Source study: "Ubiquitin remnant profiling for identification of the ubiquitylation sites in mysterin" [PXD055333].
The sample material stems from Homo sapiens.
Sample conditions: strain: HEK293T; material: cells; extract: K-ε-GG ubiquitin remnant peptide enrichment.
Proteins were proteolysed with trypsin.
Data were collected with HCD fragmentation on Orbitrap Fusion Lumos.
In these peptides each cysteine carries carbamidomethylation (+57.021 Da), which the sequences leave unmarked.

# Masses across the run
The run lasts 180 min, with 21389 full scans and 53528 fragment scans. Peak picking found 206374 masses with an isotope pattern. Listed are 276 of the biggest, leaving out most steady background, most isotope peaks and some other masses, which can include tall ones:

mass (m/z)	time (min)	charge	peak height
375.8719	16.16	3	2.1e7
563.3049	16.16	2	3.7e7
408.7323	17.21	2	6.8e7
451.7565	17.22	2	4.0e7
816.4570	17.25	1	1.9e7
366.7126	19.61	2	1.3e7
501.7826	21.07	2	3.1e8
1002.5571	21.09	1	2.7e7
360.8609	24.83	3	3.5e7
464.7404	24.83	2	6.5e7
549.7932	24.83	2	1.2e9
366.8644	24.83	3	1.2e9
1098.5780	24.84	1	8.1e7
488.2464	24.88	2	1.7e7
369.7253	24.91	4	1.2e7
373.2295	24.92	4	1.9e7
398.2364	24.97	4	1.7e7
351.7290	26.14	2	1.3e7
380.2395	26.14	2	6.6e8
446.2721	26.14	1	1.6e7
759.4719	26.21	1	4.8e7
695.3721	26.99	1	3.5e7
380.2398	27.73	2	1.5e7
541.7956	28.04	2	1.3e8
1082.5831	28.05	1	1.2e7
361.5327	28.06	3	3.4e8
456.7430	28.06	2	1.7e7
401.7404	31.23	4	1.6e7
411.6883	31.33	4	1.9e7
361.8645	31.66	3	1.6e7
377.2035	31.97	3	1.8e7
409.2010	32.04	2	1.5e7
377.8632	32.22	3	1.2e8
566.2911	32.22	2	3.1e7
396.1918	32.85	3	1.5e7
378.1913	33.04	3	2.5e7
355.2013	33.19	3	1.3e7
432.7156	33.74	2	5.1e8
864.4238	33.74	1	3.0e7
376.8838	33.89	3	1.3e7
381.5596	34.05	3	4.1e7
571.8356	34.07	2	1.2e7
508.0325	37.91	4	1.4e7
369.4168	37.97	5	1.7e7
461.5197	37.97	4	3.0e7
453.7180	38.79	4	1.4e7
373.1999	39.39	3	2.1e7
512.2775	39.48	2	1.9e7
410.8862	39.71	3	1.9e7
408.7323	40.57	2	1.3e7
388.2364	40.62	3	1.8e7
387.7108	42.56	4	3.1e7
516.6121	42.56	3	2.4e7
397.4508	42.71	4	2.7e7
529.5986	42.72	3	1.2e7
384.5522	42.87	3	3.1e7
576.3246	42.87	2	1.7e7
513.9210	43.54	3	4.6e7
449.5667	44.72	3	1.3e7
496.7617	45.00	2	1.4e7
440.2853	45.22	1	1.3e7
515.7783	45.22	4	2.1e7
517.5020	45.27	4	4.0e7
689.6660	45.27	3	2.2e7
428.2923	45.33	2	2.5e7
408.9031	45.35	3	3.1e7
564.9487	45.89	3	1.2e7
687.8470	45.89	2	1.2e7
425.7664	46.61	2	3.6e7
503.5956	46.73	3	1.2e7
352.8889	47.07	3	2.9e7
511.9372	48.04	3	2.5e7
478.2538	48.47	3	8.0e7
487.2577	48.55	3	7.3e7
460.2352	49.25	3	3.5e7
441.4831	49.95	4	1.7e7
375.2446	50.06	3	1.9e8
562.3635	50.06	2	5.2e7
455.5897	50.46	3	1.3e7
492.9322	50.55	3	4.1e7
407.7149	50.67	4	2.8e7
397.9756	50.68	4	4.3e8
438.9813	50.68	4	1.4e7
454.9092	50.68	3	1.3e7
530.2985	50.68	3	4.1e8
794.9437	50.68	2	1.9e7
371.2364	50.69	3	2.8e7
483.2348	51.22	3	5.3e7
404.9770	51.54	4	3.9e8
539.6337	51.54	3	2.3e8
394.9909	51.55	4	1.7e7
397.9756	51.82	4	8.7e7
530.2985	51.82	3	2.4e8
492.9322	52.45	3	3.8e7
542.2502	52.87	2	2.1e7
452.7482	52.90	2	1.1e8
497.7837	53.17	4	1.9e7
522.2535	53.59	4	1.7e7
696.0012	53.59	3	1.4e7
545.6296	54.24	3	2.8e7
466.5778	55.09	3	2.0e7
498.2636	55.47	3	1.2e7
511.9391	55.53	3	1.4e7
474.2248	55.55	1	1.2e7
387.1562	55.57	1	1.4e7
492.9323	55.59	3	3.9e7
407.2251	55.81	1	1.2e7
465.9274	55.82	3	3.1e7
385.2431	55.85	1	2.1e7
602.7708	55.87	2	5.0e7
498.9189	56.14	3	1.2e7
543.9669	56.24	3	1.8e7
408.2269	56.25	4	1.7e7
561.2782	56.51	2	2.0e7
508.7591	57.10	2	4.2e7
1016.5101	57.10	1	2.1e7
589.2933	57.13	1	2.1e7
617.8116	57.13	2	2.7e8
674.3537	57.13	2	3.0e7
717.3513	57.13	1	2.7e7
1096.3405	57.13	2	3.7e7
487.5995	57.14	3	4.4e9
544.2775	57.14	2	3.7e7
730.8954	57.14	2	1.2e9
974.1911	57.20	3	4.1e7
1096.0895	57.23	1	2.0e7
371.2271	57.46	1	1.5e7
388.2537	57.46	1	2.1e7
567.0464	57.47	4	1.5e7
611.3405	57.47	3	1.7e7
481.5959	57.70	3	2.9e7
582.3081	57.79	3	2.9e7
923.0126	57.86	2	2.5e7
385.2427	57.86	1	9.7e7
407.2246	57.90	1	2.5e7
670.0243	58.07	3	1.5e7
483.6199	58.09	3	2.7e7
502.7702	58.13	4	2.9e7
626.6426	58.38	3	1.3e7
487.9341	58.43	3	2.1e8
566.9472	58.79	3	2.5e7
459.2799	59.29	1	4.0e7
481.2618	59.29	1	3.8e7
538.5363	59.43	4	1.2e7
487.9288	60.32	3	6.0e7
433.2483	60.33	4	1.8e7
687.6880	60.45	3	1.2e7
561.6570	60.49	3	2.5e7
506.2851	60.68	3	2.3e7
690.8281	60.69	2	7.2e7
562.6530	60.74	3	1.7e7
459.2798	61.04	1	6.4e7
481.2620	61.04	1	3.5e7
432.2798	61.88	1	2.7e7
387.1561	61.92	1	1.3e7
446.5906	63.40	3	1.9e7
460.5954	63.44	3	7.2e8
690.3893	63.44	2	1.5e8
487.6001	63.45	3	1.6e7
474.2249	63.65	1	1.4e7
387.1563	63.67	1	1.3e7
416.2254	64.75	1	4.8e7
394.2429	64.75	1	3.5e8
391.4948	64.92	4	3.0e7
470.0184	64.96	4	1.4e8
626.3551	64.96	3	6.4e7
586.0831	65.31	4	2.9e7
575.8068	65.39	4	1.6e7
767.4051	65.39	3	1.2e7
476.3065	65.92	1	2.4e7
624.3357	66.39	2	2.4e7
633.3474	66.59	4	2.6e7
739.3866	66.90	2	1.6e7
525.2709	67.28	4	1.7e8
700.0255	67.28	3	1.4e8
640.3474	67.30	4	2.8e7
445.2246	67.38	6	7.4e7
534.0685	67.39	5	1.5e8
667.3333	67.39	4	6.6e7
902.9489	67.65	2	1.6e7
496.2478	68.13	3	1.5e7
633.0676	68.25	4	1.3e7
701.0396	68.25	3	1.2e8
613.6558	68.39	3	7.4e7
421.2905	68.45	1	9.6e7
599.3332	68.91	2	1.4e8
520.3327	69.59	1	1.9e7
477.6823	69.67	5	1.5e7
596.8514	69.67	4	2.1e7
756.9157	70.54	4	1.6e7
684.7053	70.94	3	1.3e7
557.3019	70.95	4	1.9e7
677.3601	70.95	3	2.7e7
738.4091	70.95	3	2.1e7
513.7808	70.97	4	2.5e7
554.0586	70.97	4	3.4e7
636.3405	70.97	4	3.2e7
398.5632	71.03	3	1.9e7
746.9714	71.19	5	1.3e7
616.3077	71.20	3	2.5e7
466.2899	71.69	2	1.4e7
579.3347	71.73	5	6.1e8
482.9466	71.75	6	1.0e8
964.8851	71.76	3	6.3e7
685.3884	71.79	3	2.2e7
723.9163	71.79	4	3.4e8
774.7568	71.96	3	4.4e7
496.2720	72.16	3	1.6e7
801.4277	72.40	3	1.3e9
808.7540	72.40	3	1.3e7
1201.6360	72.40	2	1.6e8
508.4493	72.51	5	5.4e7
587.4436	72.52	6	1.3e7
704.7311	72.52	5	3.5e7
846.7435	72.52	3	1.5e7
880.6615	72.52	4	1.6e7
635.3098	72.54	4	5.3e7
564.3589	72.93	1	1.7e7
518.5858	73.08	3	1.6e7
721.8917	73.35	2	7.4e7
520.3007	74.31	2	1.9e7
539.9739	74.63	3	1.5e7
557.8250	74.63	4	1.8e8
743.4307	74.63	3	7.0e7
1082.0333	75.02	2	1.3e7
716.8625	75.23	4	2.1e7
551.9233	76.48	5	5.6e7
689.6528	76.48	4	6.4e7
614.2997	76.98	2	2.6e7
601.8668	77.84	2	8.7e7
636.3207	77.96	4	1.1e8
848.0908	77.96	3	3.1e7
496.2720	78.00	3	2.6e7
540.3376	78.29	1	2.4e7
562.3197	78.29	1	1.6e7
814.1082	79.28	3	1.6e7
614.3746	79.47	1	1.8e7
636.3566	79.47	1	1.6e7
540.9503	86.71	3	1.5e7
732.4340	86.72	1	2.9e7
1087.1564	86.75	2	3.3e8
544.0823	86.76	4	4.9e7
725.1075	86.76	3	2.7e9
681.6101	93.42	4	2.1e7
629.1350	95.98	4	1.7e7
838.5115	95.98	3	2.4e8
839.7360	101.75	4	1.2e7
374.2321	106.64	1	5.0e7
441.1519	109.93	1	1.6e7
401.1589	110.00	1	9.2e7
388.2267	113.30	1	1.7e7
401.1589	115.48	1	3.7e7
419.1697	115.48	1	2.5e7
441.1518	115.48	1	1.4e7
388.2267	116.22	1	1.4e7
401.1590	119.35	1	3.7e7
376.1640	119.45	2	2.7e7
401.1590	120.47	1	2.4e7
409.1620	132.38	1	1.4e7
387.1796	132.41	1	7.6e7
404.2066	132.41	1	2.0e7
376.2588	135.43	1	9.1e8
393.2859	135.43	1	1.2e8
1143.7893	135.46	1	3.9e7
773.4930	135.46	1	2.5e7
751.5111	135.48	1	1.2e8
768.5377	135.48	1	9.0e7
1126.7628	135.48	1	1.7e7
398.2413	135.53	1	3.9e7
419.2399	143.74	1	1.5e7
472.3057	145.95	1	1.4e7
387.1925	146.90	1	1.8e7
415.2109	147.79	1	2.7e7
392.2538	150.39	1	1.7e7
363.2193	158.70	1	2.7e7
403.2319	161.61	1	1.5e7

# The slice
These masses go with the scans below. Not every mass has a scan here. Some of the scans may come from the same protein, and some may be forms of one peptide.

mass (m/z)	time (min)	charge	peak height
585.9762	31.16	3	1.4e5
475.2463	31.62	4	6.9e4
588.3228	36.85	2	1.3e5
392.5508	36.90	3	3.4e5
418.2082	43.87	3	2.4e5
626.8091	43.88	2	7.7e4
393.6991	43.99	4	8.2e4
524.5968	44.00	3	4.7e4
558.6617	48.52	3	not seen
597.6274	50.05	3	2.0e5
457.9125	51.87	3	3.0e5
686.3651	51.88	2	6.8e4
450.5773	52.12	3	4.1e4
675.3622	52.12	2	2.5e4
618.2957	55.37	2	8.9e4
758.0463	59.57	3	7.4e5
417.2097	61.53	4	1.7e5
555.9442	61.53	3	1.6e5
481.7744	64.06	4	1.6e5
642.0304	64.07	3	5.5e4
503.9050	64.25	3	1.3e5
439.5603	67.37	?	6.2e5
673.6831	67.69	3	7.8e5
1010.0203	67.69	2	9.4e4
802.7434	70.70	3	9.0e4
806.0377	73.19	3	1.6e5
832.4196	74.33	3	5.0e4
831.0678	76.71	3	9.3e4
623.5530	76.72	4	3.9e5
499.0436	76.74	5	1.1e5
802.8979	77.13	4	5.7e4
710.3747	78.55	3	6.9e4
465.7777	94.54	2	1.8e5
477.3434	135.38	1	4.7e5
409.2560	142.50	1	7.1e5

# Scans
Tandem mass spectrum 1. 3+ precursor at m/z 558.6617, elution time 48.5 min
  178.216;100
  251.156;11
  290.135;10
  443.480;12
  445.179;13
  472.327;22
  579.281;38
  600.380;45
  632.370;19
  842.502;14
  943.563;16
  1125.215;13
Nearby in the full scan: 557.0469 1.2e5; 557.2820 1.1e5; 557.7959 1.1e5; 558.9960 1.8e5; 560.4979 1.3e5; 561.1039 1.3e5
Peptide call: KPLTYQTK[GG]QLIAR, fairly confident, 85%; or none of these, doubtful, 15%
Protein: Chromosome transmission fidelity protein 18 homolog (CHTF18, Q8WVB6)
Ions assigned: 472.327 [y(4)] | 600.380 [y(5)] | 943.563 [y(7)]

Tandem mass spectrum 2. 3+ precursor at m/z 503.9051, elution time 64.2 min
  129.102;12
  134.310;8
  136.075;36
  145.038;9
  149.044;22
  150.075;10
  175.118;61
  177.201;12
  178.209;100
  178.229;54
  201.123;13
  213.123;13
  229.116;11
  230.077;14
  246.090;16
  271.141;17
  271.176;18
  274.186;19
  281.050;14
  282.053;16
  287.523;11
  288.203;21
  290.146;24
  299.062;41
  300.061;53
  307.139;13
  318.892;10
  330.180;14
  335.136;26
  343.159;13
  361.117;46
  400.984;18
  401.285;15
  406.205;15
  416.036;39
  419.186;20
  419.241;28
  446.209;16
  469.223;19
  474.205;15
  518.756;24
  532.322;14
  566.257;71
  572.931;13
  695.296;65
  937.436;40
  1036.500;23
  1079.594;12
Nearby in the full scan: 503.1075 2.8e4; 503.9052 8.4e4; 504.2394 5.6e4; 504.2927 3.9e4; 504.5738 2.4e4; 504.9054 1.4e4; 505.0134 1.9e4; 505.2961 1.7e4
Peptide call: MNDIVK[GG]EFEDR, confident, 99%
Protein: Arginine--tRNA ligase, cytoplasmic (RARS1, P54136)
Ions assigned: 175.118 [y(1)] | 246.090 [b(2)] | 290.146 [y(2)] | 343.159 [NDI internal] | 361.117 [b(3)] | 419.186 [y(3)] | 446.209 [a(4)] | 469.223 [y(6)++] | 474.205 [b(4)] | 518.756 [y(7)++] | 566.257 [y(4)] | 695.296 [y(5)] | 937.436 [y(6)] | 1036.500 [y(7)]

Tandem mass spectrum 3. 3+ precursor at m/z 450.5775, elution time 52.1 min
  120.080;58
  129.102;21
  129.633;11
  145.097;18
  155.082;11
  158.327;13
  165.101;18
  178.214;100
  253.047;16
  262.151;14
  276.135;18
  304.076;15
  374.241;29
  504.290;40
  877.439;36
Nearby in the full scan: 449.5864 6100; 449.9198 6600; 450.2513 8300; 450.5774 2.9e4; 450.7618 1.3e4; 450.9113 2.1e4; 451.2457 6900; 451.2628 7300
Peptide call: FQVATDALK[GG]SR, fairly confident, 90%
Protein: Nuclear mitotic apparatus protein 1 (NUMA1, Q14980)
Ions assigned: 120.080 [Imm-F] | 262.151 [y(2)] | 276.135 [b(2)] | 504.290 [y(3)]

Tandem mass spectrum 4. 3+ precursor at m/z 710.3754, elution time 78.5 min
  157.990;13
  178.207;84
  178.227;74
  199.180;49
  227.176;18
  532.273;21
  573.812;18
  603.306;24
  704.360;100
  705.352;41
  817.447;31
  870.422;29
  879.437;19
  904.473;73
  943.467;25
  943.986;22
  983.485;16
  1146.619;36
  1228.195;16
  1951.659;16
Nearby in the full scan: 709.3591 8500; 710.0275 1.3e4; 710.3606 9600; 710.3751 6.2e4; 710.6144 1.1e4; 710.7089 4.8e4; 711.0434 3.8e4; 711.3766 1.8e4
Peptide call: LLQQEEEIK[GG]SLTAEIDR, confident, 99%
Protein: Arginine--tRNA ligase, cytoplasmic (RARS1, P54136)
Ions assigned: 199.180 [a(2)] | 227.176 [b(2)] | 532.273 [y(4)] | 573.812 [y(9)++] | 603.306 [y(5)] | 704.360 [y(6)] | 817.447 [y(7)] | 870.422 [b(7)] | 879.437 [y(14)-NH3++] | 904.473 [y(8)] | 943.467 [y(15)-NH3++] | 1146.619 [y(9)]

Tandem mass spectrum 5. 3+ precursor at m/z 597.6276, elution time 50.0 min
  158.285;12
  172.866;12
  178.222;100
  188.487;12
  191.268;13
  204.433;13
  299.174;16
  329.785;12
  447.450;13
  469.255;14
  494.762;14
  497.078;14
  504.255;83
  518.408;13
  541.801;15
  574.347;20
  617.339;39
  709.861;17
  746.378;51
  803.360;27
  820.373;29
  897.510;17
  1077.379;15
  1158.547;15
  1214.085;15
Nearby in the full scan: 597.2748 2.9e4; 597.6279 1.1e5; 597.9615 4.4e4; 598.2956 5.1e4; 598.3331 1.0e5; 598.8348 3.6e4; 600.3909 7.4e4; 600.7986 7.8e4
Peptide call: KDEPDAFK[GG]ELGTGNR, fairly confident, 90%
Protein: Prolyl 4-hydroxylase subunit alpha-1 (P4HA1, P13674)
Ions assigned: 494.762 [y(8)++] | 504.255 [y(5)] | 617.339 [y(6)] | 709.861 [y(12)++] | 746.378 [y(7)] | 803.360 [b(7)]

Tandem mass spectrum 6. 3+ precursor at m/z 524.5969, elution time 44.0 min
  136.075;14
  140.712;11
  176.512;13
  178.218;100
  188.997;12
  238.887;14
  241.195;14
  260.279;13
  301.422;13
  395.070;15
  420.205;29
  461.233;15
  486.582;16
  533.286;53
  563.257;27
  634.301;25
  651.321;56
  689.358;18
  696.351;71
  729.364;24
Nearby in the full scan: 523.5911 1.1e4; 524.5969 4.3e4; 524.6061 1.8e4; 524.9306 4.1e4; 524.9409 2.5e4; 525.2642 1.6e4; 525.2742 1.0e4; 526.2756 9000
Peptide call: YRQDAK[GG]YLNMR, confident, 99%
Protein: Vesicle-trafficking protein SEC22b (SEC22B, O75396)
Ions assigned: 136.075 [Imm-Y] | 420.205 [y(3)] | 461.233 [y(6)-NH3++] | 533.286 [y(4)] | 563.257 [b(4)] | 634.301 [b(5)] | 696.351 [y(5)]

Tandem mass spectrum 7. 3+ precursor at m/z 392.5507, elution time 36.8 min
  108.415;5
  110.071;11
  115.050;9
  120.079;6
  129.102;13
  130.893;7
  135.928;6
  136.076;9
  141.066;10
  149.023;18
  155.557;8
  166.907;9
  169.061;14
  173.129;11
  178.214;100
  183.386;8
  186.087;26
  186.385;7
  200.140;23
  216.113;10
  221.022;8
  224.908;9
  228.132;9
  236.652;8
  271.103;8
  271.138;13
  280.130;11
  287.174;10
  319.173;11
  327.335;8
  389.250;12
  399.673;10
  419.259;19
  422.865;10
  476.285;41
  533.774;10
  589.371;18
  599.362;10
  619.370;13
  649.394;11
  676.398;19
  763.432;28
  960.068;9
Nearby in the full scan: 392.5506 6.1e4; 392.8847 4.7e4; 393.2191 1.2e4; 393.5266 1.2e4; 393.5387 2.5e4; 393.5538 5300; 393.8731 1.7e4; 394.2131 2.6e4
Peptide call: ANNLSSLSK[GG]K, confident, 98%
Protein: Vesicle-trafficking protein SEC22b (SEC22B, O75396)
Ions assigned: 129.102 [y(1)-H2O] | 169.061 [b(2)-NH3] | 186.087 [b(2)] | 389.250 [y(2)] | 476.285 [y(3)] | 589.371 [y(4)] | 676.398 [y(5)] | 763.432 [y(6)]

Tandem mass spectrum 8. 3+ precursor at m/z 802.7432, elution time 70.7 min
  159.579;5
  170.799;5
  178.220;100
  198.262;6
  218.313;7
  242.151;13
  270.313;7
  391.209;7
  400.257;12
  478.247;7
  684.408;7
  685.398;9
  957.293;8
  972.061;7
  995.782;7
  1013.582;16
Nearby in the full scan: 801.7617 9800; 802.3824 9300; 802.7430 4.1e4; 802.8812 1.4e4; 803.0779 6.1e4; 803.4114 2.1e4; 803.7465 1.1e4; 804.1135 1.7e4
Peptide call: LQDTYNLDTDTISK[GG]GNLPGVK, tentative, 60%; or none of these, tentative, 40%
Protein: Prolyl 4-hydroxylase subunit alpha-1 (P4HA1, P13674), if the peptide is right
Ions assigned: 242.151 [b(2)] | 400.257 [y(4)] | 684.408 [y(7)] | 1013.582 [y(9)]

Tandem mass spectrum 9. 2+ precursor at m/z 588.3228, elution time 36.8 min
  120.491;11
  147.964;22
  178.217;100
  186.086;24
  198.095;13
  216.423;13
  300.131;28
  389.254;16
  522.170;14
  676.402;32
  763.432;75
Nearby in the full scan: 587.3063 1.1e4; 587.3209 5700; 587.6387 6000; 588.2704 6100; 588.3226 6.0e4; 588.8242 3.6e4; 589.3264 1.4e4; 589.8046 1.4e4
The same neutral mass as scan 7, in a different charge state and at about the same time. The peaks in common include scan 7's b(2), y(2), y(5) and y(6).
Peptide call: ANNLSSLSK[GG]K, fairly confident, 85%; or ANNLSSLSKK[GG], doubtful, 15%
Protein: Vesicle-trafficking protein SEC22b (SEC22B, O75396)
Ions assigned (top candidate): 186.086 [b(2)] | 300.131 [b(3)] | 389.254 [y(2)] | 676.402 [y(5)] | 763.432 [y(6)]

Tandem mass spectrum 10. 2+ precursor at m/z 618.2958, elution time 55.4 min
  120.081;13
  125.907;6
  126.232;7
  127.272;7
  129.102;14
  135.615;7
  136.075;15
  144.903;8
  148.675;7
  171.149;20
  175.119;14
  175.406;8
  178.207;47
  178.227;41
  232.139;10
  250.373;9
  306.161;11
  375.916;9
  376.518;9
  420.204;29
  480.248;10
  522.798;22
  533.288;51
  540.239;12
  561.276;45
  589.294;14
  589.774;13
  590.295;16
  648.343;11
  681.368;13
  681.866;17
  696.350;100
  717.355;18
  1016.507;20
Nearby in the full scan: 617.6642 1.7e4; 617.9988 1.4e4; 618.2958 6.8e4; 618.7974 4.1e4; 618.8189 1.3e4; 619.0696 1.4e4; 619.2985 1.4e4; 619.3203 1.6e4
Compared with scan 6, the neutral mass is about 336.19 Da lighter. The peaks in common include that scan's y(3), y(4) and y(5).
Peptide call: [Gln->pyro-Glu]-QDAK[GG]YLNMR, confident, 99%
Protein: Vesicle-trafficking protein SEC22b (SEC22B, O75396)
Ions assigned: 136.075 [Imm-Y] | 175.119 [y(1)] | 306.161 [y(2)] | 420.204 [y(3)] | 533.288 [y(4)] | 540.239 [b(4)] | 696.350 [y(5)]

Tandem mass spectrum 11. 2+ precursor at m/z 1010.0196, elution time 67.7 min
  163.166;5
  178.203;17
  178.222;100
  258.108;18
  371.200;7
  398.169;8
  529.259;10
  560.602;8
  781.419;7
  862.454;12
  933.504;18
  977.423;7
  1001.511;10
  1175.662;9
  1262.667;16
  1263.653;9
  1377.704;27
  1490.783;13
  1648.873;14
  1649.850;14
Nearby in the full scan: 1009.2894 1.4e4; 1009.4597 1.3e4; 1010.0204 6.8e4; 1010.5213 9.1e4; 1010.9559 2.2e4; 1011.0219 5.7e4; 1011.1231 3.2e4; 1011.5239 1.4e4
Peptide call: GEALSALDSK[GG]ANNLSSLSK, fairly confident, 90%
Protein: Vesicle-trafficking protein SEC22b (SEC22B, O75396)
Ions assigned: 258.108 [b(3)] | 371.200 [b(4)] | 529.259 [b(6)] | 781.419 [y(14)++] | 862.454 [y(8)] | 933.504 [y(9)] | 1001.511 [precursor-NH3++] | 1262.667 [y(11)] | 1377.704 [y(12)] | 1490.783 [y(13)] | 1648.873 [y(15)]

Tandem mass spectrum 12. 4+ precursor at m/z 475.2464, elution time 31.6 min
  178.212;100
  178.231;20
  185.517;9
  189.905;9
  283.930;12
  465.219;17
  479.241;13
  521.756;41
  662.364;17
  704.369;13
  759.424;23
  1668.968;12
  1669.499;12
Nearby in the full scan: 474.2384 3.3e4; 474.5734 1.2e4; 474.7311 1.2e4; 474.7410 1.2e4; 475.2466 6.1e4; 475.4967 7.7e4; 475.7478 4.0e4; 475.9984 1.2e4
Peptide call: K[GG]GEPHHELPPGSTK[GG]R, doubtful, 35%; or none of these, leaning, 65%
Protein: Cellular tumor antigen p53 (TP53, P04637), if the peptide is right
Ions assigned: 465.219 [b(7)++] | 521.756 [b(8)++] | 662.364 [y(5)] | 759.424 [y(6)]

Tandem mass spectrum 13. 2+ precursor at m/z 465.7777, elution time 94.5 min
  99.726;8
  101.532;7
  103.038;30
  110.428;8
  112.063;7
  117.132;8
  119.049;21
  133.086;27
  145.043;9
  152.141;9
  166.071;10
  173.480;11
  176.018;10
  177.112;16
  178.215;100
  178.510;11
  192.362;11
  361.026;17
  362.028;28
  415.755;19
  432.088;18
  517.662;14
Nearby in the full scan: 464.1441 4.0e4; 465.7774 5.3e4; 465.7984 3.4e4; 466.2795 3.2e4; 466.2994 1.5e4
Peptide call: unknown

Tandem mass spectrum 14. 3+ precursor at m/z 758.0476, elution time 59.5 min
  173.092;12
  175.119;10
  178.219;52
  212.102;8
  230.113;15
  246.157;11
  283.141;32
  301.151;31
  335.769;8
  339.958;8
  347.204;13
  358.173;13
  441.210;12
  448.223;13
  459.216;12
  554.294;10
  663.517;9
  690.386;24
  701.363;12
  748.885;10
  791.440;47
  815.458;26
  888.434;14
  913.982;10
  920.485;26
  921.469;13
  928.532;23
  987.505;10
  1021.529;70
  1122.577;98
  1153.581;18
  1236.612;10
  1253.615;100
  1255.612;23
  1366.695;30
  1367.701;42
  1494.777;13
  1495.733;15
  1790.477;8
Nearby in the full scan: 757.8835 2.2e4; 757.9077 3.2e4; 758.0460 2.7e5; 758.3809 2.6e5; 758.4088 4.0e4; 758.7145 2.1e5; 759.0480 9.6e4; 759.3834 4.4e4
Peptide call: ATQFTGATGAIMTTETTK[GG]TAR, confident, 99%
Protein: Desmoglein-2 (DSG2, Q14126)
Ions assigned: 173.092 [b(2)] | 175.119 [y(1)] | 212.102 [TQ-H2O internal] | 230.113 [TQ internal] | 246.157 [y(2)] | 283.141 [b(3)-H2O] | 301.151 [b(3)] | 347.204 [y(3)] | 448.223 [b(4)] | 690.386 [y(5)] | 791.440 [y(6)] | 920.485 [y(7)] | 1021.529 [y(8)] | 1122.577 [y(9)] | 1253.615 [y(10)] | 1366.695 [y(11)] | 1367.701 [y(11) isotope]

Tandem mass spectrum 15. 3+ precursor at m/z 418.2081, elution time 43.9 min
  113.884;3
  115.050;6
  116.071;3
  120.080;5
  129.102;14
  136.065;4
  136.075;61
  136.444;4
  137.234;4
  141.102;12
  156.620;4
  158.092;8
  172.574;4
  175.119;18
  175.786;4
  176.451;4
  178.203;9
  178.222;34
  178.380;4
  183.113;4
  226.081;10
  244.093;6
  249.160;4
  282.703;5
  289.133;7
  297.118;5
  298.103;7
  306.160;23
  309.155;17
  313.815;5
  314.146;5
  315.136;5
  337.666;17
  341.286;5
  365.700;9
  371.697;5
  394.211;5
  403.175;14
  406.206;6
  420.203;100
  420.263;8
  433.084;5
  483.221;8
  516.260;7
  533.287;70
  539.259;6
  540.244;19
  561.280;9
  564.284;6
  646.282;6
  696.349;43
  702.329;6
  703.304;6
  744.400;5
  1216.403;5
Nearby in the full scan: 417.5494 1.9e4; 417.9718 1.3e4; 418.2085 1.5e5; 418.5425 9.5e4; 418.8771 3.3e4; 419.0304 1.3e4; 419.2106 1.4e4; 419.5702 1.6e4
Compared with scan 10, the neutral mass is about 17.03 Da heavier. Shared peaks include scan 10's y(1), y(2), y(3), y(4) and y(5).
Peptide call: QDAK[GG]YLNMR, confident, 99%
Protein: Vesicle-trafficking protein SEC22b (SEC22B, O75396)
Ions assigned: 136.075 [Imm-Y] | 158.092 [y(1)-NH3] | 175.119 [y(1)] | 226.081 [b(2)-H2O] | 244.093 [b(2)] | 289.133 [y(2)-NH3] | 297.118 [b(3)-H2O] | 298.103 [b(3)-NH3] | 306.160 [y(2)] | 403.175 [y(3)-NH3] | 406.206 [K[GG]Y internal] | 420.203 [y(3)] | 516.260 [y(4)-NH3] | 533.287 [y(4)] | 539.259 [b(4)-H2O] | 540.244 [b(4)-NH3] | 696.349 [y(5)] | 703.304 [b(5)-NH3]

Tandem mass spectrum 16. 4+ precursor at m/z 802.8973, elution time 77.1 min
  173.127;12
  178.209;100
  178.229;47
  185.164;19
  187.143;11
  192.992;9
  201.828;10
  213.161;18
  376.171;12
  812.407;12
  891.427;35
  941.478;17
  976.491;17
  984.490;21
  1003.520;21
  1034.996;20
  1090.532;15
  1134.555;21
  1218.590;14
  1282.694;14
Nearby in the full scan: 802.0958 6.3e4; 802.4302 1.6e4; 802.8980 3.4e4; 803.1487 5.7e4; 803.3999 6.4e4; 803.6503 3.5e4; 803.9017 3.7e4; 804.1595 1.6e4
Peptide call: VLTAEELNAAQTSVAYGCIK[GG]YADLSHNR, tentative, 60%; or none of these, tentative, 40%
Protein: Arginine--tRNA ligase, cytoplasmic (RARS1, P54136), if the peptide is right
Ions assigned: 185.164 [a(2)] | 213.161 [b(2)] | 812.407 [y(7)] | 891.427 [y(14)++] | 941.478 [b(9)] | 984.490 [y(16)++] | 1034.996 [y(17)++] | 1090.532 [y(18)-NH3++] | 1134.555 [y(19)++] | 1218.590 [y(21)-NH3++]

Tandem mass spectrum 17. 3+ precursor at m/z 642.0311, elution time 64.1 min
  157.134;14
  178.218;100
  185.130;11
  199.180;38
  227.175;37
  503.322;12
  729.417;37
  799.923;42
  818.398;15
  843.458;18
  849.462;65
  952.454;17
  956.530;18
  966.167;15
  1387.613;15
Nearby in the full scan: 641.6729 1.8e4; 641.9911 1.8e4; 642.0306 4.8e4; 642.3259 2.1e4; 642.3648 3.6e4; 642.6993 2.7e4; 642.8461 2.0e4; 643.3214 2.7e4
Peptide call: LLVGVDEK[GG]LNPEDIKK, fairly confident, 90%
Protein: ATP-citrate synthase (ACLY, P53396)
Ions assigned: 199.180 [a(2)] | 227.175 [b(2)] | 503.322 [y(4)] | 729.417 [y(6)] | 799.923 [y(13)++] | 843.458 [y(7)] | 849.462 [y(14)++] | 956.530 [y(8)]

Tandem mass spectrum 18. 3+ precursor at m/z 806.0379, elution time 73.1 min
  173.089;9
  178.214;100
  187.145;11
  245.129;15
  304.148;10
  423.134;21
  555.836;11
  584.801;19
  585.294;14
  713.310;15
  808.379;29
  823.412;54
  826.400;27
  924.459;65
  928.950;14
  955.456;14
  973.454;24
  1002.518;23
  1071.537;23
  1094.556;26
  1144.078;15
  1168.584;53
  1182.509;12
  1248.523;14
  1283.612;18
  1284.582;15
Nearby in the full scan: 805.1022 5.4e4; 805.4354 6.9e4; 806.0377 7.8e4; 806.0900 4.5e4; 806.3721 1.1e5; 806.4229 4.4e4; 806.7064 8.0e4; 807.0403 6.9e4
Peptide call: EK[GG]DPEIFCDPFTSATTTTNK, fairly confident, 90%
Protein: Epidermal growth factor receptor substrate 15 (EPS15, P42566)
Ions assigned: 173.089 [y(3)-NH3++] | 245.129 [PF internal] | 304.148 [TTT internal] | 423.134 [FCD internal] | 584.801 [y(11)++] | 713.310 [b(5)] | 808.379 [b(6)-H2O] | 823.412 [y(8)] | 826.400 [b(6)] | 924.459 [y(9)] | 955.456 [b(7)-H2O] | 973.454 [b(7)] | 1071.537 [y(10)] | 1168.584 [y(11)] | 1248.523 [b(9)] | 1283.612 [y(12)]

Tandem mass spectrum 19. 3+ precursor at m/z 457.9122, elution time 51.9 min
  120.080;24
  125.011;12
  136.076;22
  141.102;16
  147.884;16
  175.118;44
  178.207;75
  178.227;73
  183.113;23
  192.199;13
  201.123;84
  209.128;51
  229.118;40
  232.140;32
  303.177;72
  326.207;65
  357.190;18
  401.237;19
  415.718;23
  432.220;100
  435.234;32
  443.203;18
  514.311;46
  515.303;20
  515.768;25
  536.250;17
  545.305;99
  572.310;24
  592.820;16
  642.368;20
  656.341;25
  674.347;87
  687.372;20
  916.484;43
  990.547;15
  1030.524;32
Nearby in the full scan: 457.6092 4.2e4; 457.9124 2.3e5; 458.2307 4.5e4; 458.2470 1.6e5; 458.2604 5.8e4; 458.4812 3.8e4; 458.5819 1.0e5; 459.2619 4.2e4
Peptide call: IDINK[GG]EIEQR, confident, 99%
Protein: Desmoglein-2 (DSG2, Q14126)
Ions assigned: 175.118 [y(1)] | 201.123 [a(2)] | 229.118 [b(2)] | 303.177 [y(2)] | 357.190 [NK[GG] internal] | 432.220 [y(3)] | 515.768 [y(7)++] | 545.305 [y(4)] | 572.310 [y(8)++] | 656.341 [y(5)-H2O] | 674.347 [y(5)] | 916.484 [y(6)] | 1030.524 [y(7)]

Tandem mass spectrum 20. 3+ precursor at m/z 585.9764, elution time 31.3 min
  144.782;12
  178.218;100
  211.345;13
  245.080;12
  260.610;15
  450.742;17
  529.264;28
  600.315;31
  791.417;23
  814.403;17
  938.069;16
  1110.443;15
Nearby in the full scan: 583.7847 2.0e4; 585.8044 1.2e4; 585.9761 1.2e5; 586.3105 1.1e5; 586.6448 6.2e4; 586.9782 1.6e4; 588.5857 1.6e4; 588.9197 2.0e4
Peptide call: KK[GG]GEPHHELPPGSTK, tentative, 60%; or K[GG]KGEPHHELPPGSTK, doubtful, 25%
Protein: Cellular tumor antigen p53 (TP53, P04637)
Ions assigned (top candidate): 529.264 [b(8)++] | 600.315 [y(11)++] | 791.417 [b(6)] | 814.403 [y(14)++]

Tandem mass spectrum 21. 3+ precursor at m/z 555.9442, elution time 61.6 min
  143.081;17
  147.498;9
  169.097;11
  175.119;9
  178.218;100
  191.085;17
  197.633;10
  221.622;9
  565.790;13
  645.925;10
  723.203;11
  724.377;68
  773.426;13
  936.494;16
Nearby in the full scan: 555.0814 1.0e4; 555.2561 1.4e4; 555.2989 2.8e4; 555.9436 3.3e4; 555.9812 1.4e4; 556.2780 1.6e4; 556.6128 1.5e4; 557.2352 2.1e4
Peptide call: SMGFIGHYLDQK[GG]R, fairly confident, 90%
Protein: ATP-citrate synthase (ACLY, P53396)
Ions assigned: 175.119 [y(1)] | 191.085 [a(2)] | 565.790 [y(8)++] | 724.377 [y(11)++] | 773.426 [y(5)] | 936.494 [y(6)]

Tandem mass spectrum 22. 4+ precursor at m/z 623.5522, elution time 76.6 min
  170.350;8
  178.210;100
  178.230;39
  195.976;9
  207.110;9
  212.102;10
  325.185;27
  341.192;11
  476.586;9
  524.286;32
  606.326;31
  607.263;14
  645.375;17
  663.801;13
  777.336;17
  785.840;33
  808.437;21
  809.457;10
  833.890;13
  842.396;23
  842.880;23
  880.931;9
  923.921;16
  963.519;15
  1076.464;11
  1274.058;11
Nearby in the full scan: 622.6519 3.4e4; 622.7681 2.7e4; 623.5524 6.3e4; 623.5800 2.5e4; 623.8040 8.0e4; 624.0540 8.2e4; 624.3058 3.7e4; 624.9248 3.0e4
Peptide call: K[GG]LAFAYLEDLHSEFDEQHGK, fairly confident, 90%
Protein: Vesicle-trafficking protein SEC22b (SEC22B, O75396)
Ions assigned: 341.192 [y(3)] | 607.263 [y(10)++] | 645.375 [b(5)] | 663.801 [y(11)++] | 777.336 [y(13)-NH3++] | 785.840 [y(13)++] | 808.437 [b(6)] | 842.396 [y(14)++] | 880.931 [b(14)-H2O++] | 923.921 [y(15)++] | 1076.464 [y(9)]

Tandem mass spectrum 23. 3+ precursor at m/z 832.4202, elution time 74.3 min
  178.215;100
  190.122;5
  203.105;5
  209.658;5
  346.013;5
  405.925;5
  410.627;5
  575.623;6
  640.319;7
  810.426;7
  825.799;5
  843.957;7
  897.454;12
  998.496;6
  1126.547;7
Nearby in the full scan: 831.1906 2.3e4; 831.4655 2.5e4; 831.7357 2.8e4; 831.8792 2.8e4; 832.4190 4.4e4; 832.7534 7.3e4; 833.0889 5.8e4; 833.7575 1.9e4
Peptide call: DK[GG]VLTAEELNAAQTSVAYGCIK, tentative, 60%; or none of these, tentative, 40%
Protein: Arginine--tRNA ligase, cytoplasmic (RARS1, P54136), if the peptide is right
Ions assigned: 640.319 [y(5)] | 810.426 [y(7)] | 897.454 [y(8)] | 998.496 [y(9)] | 1126.547 [y(10)]

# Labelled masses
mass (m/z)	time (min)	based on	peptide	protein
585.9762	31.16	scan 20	KK[GG]GEPHHELPPGSTK (site uncertain)	TP53
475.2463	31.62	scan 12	K[GG]GEPHHELPPGSTK[GG]R (only a guess)	TP53, if the peptide is right
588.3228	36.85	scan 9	ANNLSSLSK[GG]K (site uncertain)	SEC22B
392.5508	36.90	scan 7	ANNLSSLSK[GG]K	SEC22B
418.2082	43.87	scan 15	QDAK[GG]YLNMR	SEC22B
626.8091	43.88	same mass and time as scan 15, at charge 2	QDAK[GG]YLNMR	SEC22B
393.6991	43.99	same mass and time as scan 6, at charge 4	YRQDAK[GG]YLNMR	SEC22B
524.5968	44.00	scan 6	YRQDAK[GG]YLNMR	SEC22B
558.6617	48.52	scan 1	KPLTYQTK[GG]QLIAR	CHTF18
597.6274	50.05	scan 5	KDEPDAFK[GG]ELGTGNR	P4HA1
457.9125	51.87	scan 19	IDINK[GG]EIEQR	DSG2
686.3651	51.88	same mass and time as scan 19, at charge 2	IDINK[GG]EIEQR	DSG2
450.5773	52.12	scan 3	FQVATDALK[GG]SR	NUMA1
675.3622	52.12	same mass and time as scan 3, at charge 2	FQVATDALK[GG]SR	NUMA1
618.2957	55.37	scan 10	[Gln->pyro-Glu]-QDAK[GG]YLNMR	SEC22B
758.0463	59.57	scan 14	ATQFTGATGAIMTTETTK[GG]TAR	DSG2
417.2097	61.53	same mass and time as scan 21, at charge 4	SMGFIGHYLDQK[GG]R	ACLY
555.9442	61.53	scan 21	SMGFIGHYLDQK[GG]R	ACLY
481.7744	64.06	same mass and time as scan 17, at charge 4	LLVGVDEK[GG]LNPEDIKK	ACLY
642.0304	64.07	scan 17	LLVGVDEK[GG]LNPEDIKK	ACLY
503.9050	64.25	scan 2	MNDIVK[GG]EFEDR	RARS1
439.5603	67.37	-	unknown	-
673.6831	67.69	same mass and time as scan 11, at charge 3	GEALSALDSK[GG]ANNLSSLSK	SEC22B
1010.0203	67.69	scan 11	GEALSALDSK[GG]ANNLSSLSK	SEC22B
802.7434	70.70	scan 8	LQDTYNLDTDTISK[GG]GNLPGVK (uncertain)	P4HA1, if the peptide is right
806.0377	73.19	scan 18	EK[GG]DPEIFCDPFTSATTTTNK	EPS15
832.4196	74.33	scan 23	DK[GG]VLTAEELNAAQTSVAYGCIK (uncertain)	RARS1, if the peptide is right
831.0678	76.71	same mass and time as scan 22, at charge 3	K[GG]LAFAYLEDLHSEFDEQHGK	SEC22B
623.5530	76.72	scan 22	K[GG]LAFAYLEDLHSEFDEQHGK	SEC22B
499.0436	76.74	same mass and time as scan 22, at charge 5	K[GG]LAFAYLEDLHSEFDEQHGK	SEC22B
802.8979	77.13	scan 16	VLTAEELNAAQTSVAYGCIK[GG]YADLSHNR (uncertain)	RARS1, if the peptide is right
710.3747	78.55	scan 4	LLQQEEEIK[GG]SLTAEIDR	RARS1
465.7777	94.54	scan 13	unknown	-
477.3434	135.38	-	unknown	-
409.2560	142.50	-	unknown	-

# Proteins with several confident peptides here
- Scans 2 and 4: 2 peptides of Arginine--tRNA ligase, cytoplasmic (RARS1, P54136). These scans cover residues 12-28 and 342-352 of its 660 residues. Scans 16 and 23 may belong here too.
- Scans 6, 7, 9, 10, 11, 15 and 22: 5 peptides of Vesicle-trafficking protein SEC22b (SEC22B, O75396). These scans cover residues 82-101 and 160-190 of its 215 residues.
- Scans 14 and 19: 2 peptides of Desmoglein-2 (DSG2, Q14126). These scans cover residues 729-749 and 845-854 of its 1118 residues.
- Scans 17 and 21: 2 peptides of ATP-citrate synthase (ACLY, P53396). These scans cover residues 152-167 and 1066-1078 of its 1101 residues.